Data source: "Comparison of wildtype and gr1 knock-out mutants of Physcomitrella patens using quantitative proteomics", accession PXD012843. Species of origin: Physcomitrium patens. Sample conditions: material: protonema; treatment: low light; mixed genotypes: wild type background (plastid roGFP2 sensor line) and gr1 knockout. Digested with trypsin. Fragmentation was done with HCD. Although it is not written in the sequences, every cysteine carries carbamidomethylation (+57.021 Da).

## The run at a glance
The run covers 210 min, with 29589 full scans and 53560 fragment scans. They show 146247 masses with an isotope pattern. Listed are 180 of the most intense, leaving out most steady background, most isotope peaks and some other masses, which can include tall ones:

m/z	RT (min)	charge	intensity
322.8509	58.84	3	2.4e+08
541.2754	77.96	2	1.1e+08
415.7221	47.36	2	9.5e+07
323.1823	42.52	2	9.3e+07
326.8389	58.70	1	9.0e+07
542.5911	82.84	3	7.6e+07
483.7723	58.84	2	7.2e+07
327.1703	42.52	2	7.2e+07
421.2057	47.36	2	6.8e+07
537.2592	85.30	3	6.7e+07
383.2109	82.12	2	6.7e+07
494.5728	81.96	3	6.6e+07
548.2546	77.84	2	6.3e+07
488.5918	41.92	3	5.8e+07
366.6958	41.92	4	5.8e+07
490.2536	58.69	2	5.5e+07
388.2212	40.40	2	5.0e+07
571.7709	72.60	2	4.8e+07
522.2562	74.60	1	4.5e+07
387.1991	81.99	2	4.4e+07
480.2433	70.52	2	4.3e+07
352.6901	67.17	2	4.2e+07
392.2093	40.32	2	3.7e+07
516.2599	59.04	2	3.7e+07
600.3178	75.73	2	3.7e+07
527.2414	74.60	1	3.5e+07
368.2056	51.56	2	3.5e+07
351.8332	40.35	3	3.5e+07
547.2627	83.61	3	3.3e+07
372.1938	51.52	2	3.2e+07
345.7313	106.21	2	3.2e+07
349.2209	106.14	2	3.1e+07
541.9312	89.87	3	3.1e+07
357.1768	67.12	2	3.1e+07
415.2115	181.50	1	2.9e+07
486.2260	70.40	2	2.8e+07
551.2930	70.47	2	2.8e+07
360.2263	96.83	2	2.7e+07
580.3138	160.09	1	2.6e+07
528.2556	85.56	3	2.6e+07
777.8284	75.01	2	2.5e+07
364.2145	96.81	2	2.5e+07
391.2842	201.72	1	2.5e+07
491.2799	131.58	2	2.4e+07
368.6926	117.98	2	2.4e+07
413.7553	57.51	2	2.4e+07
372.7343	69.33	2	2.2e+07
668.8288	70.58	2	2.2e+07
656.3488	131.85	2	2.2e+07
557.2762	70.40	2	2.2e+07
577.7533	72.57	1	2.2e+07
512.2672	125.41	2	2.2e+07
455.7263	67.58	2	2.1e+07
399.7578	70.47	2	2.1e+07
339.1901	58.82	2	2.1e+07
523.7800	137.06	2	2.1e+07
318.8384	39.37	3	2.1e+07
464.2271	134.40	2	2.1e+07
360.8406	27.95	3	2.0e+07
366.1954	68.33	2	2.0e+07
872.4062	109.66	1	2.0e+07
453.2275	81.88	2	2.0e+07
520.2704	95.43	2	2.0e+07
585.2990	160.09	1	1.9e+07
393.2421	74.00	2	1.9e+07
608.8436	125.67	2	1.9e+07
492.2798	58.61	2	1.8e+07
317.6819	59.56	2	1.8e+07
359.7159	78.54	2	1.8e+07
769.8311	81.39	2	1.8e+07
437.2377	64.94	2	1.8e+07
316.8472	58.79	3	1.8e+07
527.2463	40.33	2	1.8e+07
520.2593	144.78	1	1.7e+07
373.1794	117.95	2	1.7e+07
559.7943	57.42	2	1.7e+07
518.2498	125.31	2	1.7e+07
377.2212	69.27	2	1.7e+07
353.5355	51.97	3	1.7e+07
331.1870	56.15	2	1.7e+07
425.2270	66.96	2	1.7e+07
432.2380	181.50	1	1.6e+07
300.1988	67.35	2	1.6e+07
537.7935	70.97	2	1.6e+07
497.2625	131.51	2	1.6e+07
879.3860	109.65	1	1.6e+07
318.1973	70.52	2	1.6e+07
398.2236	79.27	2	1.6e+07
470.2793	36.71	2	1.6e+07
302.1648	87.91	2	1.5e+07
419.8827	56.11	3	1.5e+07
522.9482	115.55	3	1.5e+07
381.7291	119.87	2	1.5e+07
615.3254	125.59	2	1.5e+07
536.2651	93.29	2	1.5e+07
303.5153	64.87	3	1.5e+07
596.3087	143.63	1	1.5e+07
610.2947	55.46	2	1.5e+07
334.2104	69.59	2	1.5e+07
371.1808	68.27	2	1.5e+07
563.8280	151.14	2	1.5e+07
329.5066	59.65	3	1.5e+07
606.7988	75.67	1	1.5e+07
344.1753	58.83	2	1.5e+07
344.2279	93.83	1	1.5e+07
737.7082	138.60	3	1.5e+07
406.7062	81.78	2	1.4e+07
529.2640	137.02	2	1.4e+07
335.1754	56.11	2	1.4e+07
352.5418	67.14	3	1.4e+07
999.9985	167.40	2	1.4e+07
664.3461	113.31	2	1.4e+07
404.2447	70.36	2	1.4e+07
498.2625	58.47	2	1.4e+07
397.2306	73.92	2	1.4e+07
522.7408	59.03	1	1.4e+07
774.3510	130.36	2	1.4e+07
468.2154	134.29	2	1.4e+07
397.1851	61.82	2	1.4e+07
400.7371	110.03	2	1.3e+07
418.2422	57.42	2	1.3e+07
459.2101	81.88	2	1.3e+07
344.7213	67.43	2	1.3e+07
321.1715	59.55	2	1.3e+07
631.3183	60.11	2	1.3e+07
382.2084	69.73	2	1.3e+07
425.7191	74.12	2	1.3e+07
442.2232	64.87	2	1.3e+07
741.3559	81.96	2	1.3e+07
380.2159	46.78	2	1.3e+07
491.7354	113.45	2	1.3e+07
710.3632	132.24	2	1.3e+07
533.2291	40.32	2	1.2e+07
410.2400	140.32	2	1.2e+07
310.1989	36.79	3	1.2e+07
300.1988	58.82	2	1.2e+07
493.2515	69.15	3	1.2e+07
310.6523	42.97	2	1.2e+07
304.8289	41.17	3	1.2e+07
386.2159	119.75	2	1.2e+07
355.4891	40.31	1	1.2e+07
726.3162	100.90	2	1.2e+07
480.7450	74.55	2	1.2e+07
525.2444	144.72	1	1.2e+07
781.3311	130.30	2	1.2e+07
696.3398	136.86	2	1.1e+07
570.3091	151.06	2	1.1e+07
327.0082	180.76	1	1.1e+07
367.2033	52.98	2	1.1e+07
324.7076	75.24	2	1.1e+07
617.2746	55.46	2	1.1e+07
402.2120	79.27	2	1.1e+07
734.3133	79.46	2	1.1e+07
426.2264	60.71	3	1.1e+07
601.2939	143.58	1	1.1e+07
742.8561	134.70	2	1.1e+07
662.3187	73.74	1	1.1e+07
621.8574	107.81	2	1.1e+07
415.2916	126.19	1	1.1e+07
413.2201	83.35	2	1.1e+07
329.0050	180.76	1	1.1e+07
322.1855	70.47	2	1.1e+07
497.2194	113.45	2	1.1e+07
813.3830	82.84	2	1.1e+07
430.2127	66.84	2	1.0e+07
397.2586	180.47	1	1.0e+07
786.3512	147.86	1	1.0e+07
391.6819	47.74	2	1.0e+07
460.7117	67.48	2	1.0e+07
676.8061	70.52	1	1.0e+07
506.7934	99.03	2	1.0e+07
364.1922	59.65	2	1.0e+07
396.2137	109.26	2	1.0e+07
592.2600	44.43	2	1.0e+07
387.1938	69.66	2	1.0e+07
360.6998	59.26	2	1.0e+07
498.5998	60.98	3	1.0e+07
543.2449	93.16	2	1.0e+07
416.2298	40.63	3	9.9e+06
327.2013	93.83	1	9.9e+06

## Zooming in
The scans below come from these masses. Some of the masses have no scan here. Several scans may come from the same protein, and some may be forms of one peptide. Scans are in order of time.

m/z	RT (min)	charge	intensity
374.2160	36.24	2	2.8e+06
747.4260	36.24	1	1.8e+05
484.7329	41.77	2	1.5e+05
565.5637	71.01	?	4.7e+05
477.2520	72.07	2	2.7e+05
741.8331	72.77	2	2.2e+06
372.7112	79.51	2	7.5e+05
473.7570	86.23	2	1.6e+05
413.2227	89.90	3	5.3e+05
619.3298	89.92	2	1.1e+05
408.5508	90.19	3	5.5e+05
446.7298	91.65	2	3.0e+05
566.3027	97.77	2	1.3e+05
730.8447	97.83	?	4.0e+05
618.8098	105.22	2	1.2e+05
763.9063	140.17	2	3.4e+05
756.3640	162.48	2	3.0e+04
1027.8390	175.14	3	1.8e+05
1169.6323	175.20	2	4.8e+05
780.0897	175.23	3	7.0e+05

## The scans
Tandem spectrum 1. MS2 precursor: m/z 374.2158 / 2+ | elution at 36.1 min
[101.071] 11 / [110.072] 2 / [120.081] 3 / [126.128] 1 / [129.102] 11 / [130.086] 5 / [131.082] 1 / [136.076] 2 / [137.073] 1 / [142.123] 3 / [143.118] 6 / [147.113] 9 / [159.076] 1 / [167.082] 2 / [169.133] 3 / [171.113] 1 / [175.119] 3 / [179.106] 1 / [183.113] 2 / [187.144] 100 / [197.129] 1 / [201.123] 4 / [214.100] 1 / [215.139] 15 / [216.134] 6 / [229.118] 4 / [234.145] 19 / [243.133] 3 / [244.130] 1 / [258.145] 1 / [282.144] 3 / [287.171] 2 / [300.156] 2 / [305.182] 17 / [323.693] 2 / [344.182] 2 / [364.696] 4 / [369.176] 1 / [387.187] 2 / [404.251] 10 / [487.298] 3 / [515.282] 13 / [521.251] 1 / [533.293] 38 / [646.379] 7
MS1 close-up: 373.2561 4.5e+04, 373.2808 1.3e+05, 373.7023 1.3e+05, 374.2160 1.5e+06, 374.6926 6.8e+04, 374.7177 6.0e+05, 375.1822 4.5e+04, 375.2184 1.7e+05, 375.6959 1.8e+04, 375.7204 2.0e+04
Assignment: TLEVASK, 98%
Peak assignments:
mz,ion
129.102,y1-H2O
130.086,y1-NH3
131.082,internal-AS-CO
143.118,internal-VA-CO
147.113,y1
159.076,internal-AS
171.113,internal-VA
187.144,a2
197.129,b2-H2O
201.123,internal-EV-CO
215.139,b2
216.134,y2-H2O
229.118,internal-EV
234.145,y2
243.133,internal-LE
258.145,y5-H2O(2+)
282.144,internal-EVA-H2O
287.171,y3-H2O
300.156,internal-EVA
305.182,y3
323.693,y6(2+)
344.182,b3
387.187,internal-EVAS
404.251,y4
515.282,y5-H2O
533.293,y5
646.379,y6

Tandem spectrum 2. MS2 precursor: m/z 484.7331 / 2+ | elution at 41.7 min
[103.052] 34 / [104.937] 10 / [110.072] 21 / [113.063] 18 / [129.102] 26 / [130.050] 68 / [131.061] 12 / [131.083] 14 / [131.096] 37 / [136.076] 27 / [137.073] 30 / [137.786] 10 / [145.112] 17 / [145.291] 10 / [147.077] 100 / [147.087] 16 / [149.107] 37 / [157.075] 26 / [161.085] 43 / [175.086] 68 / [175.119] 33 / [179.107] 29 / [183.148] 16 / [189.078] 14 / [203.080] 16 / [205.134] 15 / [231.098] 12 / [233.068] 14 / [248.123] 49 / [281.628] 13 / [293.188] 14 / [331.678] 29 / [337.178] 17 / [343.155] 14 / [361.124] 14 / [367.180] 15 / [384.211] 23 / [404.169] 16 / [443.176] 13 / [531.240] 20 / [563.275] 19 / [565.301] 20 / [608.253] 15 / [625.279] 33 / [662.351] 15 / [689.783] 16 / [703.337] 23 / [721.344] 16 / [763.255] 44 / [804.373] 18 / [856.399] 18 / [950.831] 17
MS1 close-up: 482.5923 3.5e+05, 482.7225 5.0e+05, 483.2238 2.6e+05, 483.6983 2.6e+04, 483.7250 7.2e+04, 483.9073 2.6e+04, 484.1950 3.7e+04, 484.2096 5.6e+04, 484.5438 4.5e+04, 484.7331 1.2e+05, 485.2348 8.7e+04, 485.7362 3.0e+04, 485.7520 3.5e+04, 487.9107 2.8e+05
Assignment: EHHGFITQ, 95%
Peak assignments:
mz,ion
110.072,immonium H
130.050,y1-NH3
147.077,y1
231.098,b4(2+)
248.123,y2
404.169,b3
443.176,b4-H2O
565.301,y5
608.253,b5
703.337,b6-H2O
721.344,b6
804.373,b7-H2O

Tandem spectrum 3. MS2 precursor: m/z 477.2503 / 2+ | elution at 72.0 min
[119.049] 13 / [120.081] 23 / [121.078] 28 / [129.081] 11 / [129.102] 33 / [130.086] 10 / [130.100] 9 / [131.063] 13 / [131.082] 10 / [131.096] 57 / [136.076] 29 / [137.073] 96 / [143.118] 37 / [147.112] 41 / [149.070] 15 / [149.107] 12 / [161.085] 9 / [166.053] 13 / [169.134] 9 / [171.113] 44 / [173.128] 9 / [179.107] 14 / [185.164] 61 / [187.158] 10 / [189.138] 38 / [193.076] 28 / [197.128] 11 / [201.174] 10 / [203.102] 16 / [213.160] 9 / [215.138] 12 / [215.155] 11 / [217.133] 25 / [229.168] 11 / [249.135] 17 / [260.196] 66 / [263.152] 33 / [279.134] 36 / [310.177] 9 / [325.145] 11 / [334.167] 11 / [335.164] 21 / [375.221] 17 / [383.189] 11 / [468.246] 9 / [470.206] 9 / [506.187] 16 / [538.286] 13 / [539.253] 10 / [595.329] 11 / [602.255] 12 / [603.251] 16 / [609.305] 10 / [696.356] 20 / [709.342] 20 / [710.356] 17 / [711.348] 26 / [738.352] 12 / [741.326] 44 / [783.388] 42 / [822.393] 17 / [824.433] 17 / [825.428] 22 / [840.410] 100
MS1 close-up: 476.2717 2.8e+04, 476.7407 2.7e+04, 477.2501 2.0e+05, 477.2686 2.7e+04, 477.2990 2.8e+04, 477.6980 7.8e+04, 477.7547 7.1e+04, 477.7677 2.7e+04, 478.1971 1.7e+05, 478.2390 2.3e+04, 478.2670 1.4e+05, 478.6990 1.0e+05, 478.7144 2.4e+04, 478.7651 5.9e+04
Assignment: LGSGTYDLK, 99%
Peak assignments:
mz,ion
129.102,y1-H2O
130.086,y1-NH3
136.076,immonium Y
143.118,a2
147.112,y1
171.113,b2
260.196,y2
375.221,y3
383.189,y7-H2O(2+)
468.246,p-H2O(2+)
538.286,y4
696.356,y6
783.388,y7
822.393,y8-H2O
840.410,y8

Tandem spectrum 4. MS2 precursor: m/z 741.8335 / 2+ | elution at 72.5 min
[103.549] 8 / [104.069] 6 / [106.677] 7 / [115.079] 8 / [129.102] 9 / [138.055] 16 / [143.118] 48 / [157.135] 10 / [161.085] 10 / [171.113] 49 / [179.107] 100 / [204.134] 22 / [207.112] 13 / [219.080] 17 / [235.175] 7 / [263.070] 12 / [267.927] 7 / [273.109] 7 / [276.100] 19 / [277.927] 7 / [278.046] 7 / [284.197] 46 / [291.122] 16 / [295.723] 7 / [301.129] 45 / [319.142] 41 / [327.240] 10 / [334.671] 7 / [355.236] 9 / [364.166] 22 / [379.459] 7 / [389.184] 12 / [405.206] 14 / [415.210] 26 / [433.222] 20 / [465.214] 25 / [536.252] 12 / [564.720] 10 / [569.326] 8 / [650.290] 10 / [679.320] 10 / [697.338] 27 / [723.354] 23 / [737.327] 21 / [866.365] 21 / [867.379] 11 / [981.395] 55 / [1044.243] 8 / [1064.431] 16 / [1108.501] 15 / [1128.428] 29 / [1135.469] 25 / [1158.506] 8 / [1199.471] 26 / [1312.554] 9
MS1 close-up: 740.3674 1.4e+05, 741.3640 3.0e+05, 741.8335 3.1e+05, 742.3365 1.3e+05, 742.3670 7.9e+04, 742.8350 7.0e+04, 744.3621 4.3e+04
Assignment: GILAM[Oxidation]DESNATCGK, 99%
Peak assignments:
mz,ion
129.102,y1-H2O
143.118,a2
171.113,b2
204.134,y2
284.197,b3
327.240,a4
355.236,b4
364.166,y3
465.214,y4
536.252,y5
564.720,y10(2+)
650.290,y6
737.327,y7
866.365,y8
981.395,y9
1064.431,y10-CH4SO
1128.428,y10
1135.469,y11-CH4SO
1199.471,y11
1312.554,y12

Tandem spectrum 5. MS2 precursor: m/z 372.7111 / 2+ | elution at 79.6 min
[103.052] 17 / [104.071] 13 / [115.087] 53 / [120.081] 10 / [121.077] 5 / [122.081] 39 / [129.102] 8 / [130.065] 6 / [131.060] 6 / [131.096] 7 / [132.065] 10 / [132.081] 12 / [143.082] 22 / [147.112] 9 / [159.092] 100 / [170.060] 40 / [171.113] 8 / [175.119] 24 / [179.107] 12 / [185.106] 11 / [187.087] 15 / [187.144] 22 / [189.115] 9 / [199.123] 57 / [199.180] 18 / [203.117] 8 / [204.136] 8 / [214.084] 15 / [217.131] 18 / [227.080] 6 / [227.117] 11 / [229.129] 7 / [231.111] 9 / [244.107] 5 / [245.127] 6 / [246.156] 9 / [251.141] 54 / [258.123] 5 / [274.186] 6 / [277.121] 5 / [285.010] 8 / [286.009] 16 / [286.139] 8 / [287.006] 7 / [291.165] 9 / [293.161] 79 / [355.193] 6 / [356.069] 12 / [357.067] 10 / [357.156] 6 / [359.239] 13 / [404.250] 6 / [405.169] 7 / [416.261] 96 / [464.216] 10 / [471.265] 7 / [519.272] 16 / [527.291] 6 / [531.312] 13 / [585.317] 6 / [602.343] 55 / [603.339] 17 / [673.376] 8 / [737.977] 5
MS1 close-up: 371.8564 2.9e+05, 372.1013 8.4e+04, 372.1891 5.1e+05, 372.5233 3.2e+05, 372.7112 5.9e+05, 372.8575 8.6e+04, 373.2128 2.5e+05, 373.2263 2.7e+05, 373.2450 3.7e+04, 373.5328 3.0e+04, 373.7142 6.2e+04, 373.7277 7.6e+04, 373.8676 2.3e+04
Assignment: AAWGLAR, 99%
Peak assignments:
mz,ion
115.087,a2
143.082,b2
159.092,immonium W
171.113,internal-GL
175.119,y1
229.129,y2-NH3
244.107,internal-WG
246.156,y2
258.123,internal-AW
293.161,y5-NH3(2+)
359.239,y3
416.261,y4
585.317,y5-NH3
602.343,y5
673.376,y6

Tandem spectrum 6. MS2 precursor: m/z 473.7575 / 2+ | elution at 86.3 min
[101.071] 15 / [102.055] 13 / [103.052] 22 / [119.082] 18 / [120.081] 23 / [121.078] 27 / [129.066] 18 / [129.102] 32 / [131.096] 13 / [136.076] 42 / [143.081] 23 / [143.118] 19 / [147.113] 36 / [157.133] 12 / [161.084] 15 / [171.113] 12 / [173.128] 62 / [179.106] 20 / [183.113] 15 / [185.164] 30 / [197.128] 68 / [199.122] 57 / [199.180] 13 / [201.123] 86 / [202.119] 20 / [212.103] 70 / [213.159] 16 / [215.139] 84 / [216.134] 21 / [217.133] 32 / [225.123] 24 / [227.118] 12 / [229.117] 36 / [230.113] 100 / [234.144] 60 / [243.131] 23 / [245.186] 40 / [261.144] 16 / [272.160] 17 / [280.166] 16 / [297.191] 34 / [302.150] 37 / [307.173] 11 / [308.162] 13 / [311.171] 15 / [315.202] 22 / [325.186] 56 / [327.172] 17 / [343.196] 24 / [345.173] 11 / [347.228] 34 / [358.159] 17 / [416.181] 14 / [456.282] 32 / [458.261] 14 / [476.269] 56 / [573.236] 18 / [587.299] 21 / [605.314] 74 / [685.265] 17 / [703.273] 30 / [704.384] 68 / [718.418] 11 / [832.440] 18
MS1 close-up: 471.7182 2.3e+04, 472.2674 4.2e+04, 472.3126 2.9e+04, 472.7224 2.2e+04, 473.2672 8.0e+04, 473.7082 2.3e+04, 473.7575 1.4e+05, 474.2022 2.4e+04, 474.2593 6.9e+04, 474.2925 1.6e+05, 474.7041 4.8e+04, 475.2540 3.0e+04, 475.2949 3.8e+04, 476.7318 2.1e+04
Assignment: ELVEELSK, 99%
Peak assignments:
mz,ion
102.055,a1
129.102,y1-H2O
147.113,y1
215.139,a2
216.134,y2-H2O
225.123,b2-H2O
234.144,y2
243.131,b2
347.228,y3
358.159,internal-VEE
458.261,y4-H2O
476.269,y4
587.299,y5-H2O
605.314,y5
704.384,y6

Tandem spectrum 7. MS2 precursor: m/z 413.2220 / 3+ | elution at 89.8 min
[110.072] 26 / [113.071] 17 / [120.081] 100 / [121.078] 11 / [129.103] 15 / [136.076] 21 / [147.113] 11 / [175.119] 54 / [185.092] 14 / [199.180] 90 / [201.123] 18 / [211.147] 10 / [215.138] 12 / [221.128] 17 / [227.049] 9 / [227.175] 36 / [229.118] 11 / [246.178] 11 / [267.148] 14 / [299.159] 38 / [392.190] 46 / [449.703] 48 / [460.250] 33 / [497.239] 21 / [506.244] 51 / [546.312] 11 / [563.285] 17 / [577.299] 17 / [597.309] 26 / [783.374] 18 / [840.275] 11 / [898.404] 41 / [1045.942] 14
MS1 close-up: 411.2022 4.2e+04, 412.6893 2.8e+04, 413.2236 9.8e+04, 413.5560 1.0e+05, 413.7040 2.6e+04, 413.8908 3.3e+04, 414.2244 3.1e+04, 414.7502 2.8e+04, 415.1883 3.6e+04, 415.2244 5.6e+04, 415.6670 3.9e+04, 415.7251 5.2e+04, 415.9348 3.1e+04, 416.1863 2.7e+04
Assignment: ILLDGEHGIDR, 99%
Peak assignments:
mz,ion
110.072,immonium H
175.119,y1
199.180,a2
201.123,internal-LD-CO
227.175,b2
229.118,internal-LD
299.159,y5(2+)
392.190,y7(2+)
449.703,y8(2+)
460.250,y4
497.239,y9-H2O(2+)
506.244,y9(2+)
597.309,y5
783.374,y7
898.404,y8

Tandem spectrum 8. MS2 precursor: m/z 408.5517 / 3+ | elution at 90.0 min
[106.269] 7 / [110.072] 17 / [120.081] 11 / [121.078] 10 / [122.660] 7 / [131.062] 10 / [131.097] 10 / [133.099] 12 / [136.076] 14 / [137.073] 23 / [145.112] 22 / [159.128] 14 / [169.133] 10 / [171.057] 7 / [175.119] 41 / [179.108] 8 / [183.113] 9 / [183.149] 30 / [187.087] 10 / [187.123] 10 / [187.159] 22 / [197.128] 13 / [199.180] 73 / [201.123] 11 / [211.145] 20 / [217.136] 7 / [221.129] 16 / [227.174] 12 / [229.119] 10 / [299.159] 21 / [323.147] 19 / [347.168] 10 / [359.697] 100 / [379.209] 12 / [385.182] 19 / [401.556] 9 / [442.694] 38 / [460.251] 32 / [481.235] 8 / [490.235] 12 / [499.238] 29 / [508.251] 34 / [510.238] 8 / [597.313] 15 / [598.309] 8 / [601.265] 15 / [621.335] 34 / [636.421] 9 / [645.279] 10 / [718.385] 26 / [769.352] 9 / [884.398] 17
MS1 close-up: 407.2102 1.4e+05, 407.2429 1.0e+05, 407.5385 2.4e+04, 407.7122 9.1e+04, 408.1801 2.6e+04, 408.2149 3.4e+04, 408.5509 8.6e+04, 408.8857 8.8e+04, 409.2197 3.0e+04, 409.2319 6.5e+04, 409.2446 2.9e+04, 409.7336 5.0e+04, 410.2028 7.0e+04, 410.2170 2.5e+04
Assignment: ILLDGDHGIDR, 99%
Peak assignments:
mz,ion
110.072,immonium H
175.119,y1
199.180,a2
227.174,b2
299.159,y5(2+)
385.182,y7(2+)
442.694,y8(2+)
460.251,y4
490.235,y9-H2O(2+)
499.238,y9(2+)
597.313,y5
769.352,y7
884.398,y8

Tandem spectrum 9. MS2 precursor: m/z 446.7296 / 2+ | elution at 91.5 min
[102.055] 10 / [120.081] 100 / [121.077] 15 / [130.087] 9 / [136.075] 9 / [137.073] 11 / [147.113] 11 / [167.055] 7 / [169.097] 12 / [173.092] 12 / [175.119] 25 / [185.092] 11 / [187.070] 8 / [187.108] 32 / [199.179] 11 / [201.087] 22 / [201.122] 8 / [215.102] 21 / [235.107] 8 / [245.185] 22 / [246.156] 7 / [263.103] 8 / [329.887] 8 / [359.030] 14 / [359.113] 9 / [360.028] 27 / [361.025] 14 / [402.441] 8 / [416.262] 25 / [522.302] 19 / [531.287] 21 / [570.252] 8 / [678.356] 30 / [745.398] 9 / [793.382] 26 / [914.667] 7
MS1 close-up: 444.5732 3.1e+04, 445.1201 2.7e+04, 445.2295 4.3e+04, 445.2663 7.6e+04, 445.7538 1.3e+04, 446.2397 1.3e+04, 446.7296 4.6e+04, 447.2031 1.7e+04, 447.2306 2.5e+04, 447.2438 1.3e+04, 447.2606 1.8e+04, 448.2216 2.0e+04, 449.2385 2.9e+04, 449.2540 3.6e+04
Assignment: VDFDAVAR, 99%
Peak assignments:
mz,ion
120.081,immonium F
175.119,y1
187.070,internal-DA
187.108,a2
215.102,b2
235.107,internal-DF-CO
246.156,y2
263.103,internal-DF
416.262,y4
531.287,y5
678.356,y6
793.382,y7

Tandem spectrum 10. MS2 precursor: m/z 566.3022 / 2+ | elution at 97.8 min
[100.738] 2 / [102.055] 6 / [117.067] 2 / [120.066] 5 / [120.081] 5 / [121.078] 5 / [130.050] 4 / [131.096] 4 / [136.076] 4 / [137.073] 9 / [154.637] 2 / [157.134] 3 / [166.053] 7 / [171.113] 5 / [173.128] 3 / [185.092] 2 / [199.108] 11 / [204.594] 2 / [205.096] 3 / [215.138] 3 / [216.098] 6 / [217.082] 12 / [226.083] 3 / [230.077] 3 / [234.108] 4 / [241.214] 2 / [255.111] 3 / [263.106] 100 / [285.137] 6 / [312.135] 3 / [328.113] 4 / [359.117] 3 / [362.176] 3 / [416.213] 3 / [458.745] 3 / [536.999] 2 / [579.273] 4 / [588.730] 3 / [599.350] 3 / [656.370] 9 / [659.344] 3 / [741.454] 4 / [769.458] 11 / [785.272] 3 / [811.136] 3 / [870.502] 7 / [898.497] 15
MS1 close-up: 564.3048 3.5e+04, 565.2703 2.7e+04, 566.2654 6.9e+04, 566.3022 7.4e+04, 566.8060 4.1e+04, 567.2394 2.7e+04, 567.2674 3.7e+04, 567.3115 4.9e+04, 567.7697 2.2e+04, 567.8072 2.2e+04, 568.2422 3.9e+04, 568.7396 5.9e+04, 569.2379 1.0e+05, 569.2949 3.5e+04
Assignment: RLESIGLENT, 99%
Peak assignments:
mz,ion
102.055,y1-H2O
120.066,y1
216.098,y2-H2O
217.082,y2-NH3
234.108,y2
599.350,b5
656.370,b6
769.458,b7
870.502,a8
898.497,b8

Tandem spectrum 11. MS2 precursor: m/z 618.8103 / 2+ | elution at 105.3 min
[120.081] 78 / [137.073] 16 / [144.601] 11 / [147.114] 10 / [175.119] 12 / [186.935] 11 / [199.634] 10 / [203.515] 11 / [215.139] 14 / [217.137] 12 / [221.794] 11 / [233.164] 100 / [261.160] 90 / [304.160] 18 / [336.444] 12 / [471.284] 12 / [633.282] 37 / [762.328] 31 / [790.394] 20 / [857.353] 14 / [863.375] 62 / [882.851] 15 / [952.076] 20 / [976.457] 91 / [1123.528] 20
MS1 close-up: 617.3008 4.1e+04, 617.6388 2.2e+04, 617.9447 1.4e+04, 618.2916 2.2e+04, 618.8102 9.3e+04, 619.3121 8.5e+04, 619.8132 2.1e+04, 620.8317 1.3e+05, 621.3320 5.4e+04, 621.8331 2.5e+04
Assignment: IFLTEAEEER, 99%
Peak assignments:
mz,ion
120.081,immonium F
175.119,y1
215.139,internal-LT
233.164,a2
261.160,b2
304.160,y2
633.282,y5
762.328,y6
863.375,y7
976.457,y8
1123.528,y9

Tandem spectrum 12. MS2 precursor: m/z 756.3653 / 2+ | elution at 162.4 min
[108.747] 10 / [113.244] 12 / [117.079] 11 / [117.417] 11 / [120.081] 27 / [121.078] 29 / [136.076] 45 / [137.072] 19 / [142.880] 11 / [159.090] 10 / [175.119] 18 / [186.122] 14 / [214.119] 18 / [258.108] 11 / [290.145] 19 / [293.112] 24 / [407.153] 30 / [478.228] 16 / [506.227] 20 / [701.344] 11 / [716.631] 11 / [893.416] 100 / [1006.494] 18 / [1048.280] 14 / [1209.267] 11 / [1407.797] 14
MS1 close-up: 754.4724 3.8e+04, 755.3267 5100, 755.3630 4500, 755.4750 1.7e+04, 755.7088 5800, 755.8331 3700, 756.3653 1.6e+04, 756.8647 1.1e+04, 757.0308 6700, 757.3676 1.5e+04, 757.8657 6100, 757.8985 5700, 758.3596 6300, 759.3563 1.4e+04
Assignment: YENVIPFFPDDR, 99%
Peak assignments:
mz,ion
120.081,immonium F
136.076,immonium Y
175.119,y1
186.122,internal-NV-CO
214.119,internal-NV
290.145,y2
293.112,b2
407.153,b3
478.228,a4
506.227,b4
893.416,y7
1006.494,y8

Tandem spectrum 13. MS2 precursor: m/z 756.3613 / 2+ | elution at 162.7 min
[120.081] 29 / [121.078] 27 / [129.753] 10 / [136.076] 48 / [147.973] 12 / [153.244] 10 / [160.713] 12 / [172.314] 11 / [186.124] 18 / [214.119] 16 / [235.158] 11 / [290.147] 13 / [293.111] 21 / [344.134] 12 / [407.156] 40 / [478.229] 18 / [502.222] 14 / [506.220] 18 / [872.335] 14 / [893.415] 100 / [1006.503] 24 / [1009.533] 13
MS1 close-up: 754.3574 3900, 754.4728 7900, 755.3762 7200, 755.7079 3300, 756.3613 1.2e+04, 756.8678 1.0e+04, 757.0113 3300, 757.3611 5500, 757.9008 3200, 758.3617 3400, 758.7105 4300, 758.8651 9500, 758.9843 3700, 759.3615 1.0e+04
The same precursor as scan 12 and at about the same time. Shared peaks include scan 12's b2, b3, b4, y2, y7 and y8.
Assignment: YENVIPFFPDDR, 99%
Peak assignments:
mz,ion
120.081,immonium F
136.076,immonium Y
186.124,internal-NV-CO
214.119,internal-NV
290.147,y2
293.111,b2
407.156,b3
478.229,a4
502.222,y4
506.220,b4
893.415,y7
1006.503,y8

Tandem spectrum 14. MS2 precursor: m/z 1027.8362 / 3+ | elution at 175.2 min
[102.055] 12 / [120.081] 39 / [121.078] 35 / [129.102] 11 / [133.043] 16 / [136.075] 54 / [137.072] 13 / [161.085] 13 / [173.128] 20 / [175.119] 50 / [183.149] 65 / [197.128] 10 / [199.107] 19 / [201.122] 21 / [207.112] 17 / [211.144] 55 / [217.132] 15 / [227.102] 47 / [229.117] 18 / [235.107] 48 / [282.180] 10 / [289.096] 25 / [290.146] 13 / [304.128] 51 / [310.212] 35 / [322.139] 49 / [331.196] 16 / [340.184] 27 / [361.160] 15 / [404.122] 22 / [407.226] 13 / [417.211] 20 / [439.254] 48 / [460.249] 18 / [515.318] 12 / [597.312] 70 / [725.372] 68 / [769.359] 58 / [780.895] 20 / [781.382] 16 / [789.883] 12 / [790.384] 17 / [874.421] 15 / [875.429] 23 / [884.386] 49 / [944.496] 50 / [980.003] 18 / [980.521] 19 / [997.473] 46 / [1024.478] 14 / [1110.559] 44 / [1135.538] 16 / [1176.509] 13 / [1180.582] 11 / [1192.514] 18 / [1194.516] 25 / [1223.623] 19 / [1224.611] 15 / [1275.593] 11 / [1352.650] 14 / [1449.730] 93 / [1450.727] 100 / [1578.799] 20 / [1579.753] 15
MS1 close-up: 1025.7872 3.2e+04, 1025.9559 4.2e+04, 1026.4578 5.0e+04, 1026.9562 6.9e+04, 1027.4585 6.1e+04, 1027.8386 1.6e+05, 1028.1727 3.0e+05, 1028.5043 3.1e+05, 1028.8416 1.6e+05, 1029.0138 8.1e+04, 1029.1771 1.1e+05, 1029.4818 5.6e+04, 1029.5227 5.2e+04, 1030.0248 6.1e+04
Compared with scan 8, this peptide measures about 1857.85 Da heavier. The peaks in common include that scan's y1, y4, y5, y7 and y8.
Assignment: YASICQDN[Deamidated]GLAPIVEPEILLDGDHGIDR, 80% or YASICQ[Deamidated]DNGLAPIVEPEILLDGDHGIDR, 5%
Same sequence; the site is what is uncertain.
Peak assignments, assuming the first:
mz,ion
102.055,immonium E
133.043,immonium C(cam)
136.075,immonium Y
173.128,internal-SI-CO
175.119,y1
183.149,internal-PI-CO
199.107,internal-EP-CO
201.122,internal-SI
207.112,a2
211.144,internal-PI
227.102,internal-EP
229.117,internal-VE
235.107,b2
282.180,internal-LAP
289.096,internal-CQ
290.146,y2
304.128,b3-H2O
310.212,internal-PIV
322.139,b3
340.184,internal-PEI
404.122,internal-CQD
417.211,b4-H2O
439.254,internal-PIVE
460.249,y4
597.312,y5
725.372,y13(2+)
769.359,y7
780.895,y14-H2O(2+)
781.382,y14-NH3(2+)
789.883,y14(2+)
790.384,y14(2+) iso1
884.386,y8
944.496,y17(2+)
980.003,y18(2+)
997.473,y9
1110.559,y10
1176.509,b11-H2O
1194.516,b11
1223.623,y11
1449.730,y13
1450.727,y27-H2O(2+)
1578.799,y14

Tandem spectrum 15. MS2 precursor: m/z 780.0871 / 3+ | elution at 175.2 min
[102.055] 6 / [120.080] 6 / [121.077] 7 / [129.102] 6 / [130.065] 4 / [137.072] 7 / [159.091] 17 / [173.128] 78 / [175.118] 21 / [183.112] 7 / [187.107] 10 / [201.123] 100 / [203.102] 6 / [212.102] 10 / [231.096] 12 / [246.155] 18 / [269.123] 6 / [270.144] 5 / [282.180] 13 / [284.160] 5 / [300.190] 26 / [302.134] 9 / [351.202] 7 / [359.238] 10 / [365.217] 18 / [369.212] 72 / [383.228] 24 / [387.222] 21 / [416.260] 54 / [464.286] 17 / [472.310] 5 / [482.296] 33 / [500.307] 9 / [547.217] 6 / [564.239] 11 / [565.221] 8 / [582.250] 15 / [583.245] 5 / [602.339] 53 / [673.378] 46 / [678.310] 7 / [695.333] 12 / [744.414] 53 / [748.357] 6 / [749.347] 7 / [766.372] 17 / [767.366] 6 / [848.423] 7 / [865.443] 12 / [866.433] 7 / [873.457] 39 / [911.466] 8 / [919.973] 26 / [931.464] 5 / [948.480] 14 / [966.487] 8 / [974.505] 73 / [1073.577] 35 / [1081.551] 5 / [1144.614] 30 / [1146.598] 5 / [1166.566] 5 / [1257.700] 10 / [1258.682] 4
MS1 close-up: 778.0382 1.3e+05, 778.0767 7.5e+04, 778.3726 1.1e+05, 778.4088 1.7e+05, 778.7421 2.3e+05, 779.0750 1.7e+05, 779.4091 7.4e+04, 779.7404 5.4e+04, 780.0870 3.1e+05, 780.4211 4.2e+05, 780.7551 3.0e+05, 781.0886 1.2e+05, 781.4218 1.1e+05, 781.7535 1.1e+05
Relative to scan 5, this peptide measures about 1593.83 Da heavier. Shared peaks include scan 5's y1, y2, y3, y4, y5 and y6.
Assignment: TVVSIPNGPSELAVTEAAWGLAR, 99%
Peak assignments:
mz,ion
102.055,immonium E
159.091,immonium W
173.128,a2
175.118,y1
183.112,b2-H2O
187.107,internal-VS
201.123,b2
203.102,internal-TE-CO
212.102,internal-PN
231.096,internal-TE
246.155,y2
269.123,internal-PNG
282.180,b3-H2O
300.190,b3
302.134,internal-TEA
359.238,y3
369.212,b4-H2O
387.222,b4
416.260,y4
472.310,a5
482.296,b5-H2O
500.307,b5
582.250,internal-PNGPSE
602.339,y5
673.378,y6
744.414,y7
873.457,y8
911.466,y18-NH3(2+)
919.973,y18(2+)
974.505,y9
1073.577,y10
1081.551,b11
1144.614,y11
1257.700,y12

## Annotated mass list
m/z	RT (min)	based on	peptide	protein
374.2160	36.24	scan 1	TLEVASK	Fructose-bisphosphate aldolase (A0A2K1IRE6)
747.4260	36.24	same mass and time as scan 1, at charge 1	TLEVASK	Fructose-bisphosphate aldolase (A0A2K1IRE6)
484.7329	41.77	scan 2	EHHGFITQ	4-alpha-glucanotransferase (A0A2K1IVN2)
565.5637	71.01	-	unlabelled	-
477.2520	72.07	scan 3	LGSGTYDLK	4-alpha-glucanotransferase (A0A2K1IVN2)
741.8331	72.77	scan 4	GILAM[Oxidation]DESNATCGK	Fructose-bisphosphate aldolase (A0A2K1IRE6)
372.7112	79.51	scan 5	AAWGLAR	Fructose-bisphosphate aldolase (A0A2K1IRE6)
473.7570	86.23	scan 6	ELVEELSK	Uncharacterized protein (A0A2K1JZT3)
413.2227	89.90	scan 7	ILLDGEHGIDR	a variant or close relative of Fructose-bisphosphate aldolase (A0A2K1IRE6)
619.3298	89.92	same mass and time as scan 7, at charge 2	ILLDGEHGIDR	a variant or close relative of Fructose-bisphosphate aldolase (A0A2K1IRE6)
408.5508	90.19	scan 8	ILLDGDHGIDR	Fructose-bisphosphate aldolase (A0A2K1IRE6)
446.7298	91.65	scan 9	VDFDAVAR	4-alpha-glucanotransferase (A0A2K1IVN2)
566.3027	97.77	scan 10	RLESIGLENT	Fructose-bisphosphate aldolase (A0A2K1IRE6)
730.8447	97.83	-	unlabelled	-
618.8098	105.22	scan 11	IFLTEAEEER	Uncharacterized protein (A0A2K1JZT3)
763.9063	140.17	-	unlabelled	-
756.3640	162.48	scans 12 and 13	YENVIPFFPDDR	Uncharacterized protein (A0A2K1JZT3)
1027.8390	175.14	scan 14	YASICQDN[Deamidated]GLAPIVEPEILLDGDHGIDR (site uncertain)	Fructose-bisphosphate aldolase (A0A2K1IRE6)
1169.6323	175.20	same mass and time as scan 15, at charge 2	TVVSIPNGPSELAVTEAAWGLAR	Fructose-bisphosphate aldolase (A0A2K1IRE6)
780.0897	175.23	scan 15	TVVSIPNGPSELAVTEAAWGLAR	Fructose-bisphosphate aldolase (A0A2K1IRE6)

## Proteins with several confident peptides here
- Scans 1, 4, 5, 7, 8, 10, 14 and 15: 8 peptides of Fructose-bisphosphate aldolase (LOC112274252, A0A2K1IRE6) or of its close relatives.
- Scans 2, 3 and 9: 3 peptides of 4-alpha-glucanotransferase (LOC112273235, A0A2K1IVN2). These scans cover residues 84-92, 209-216 and 292-299 of its 666 residues.
- Scans 6, 11, 12 and 13: 3 peptides of Uncharacterized protein (LOC112287751, A0A2K1JZT3). These scans cover residues 488-499, 525-534 and 590-597 of its 618 residues.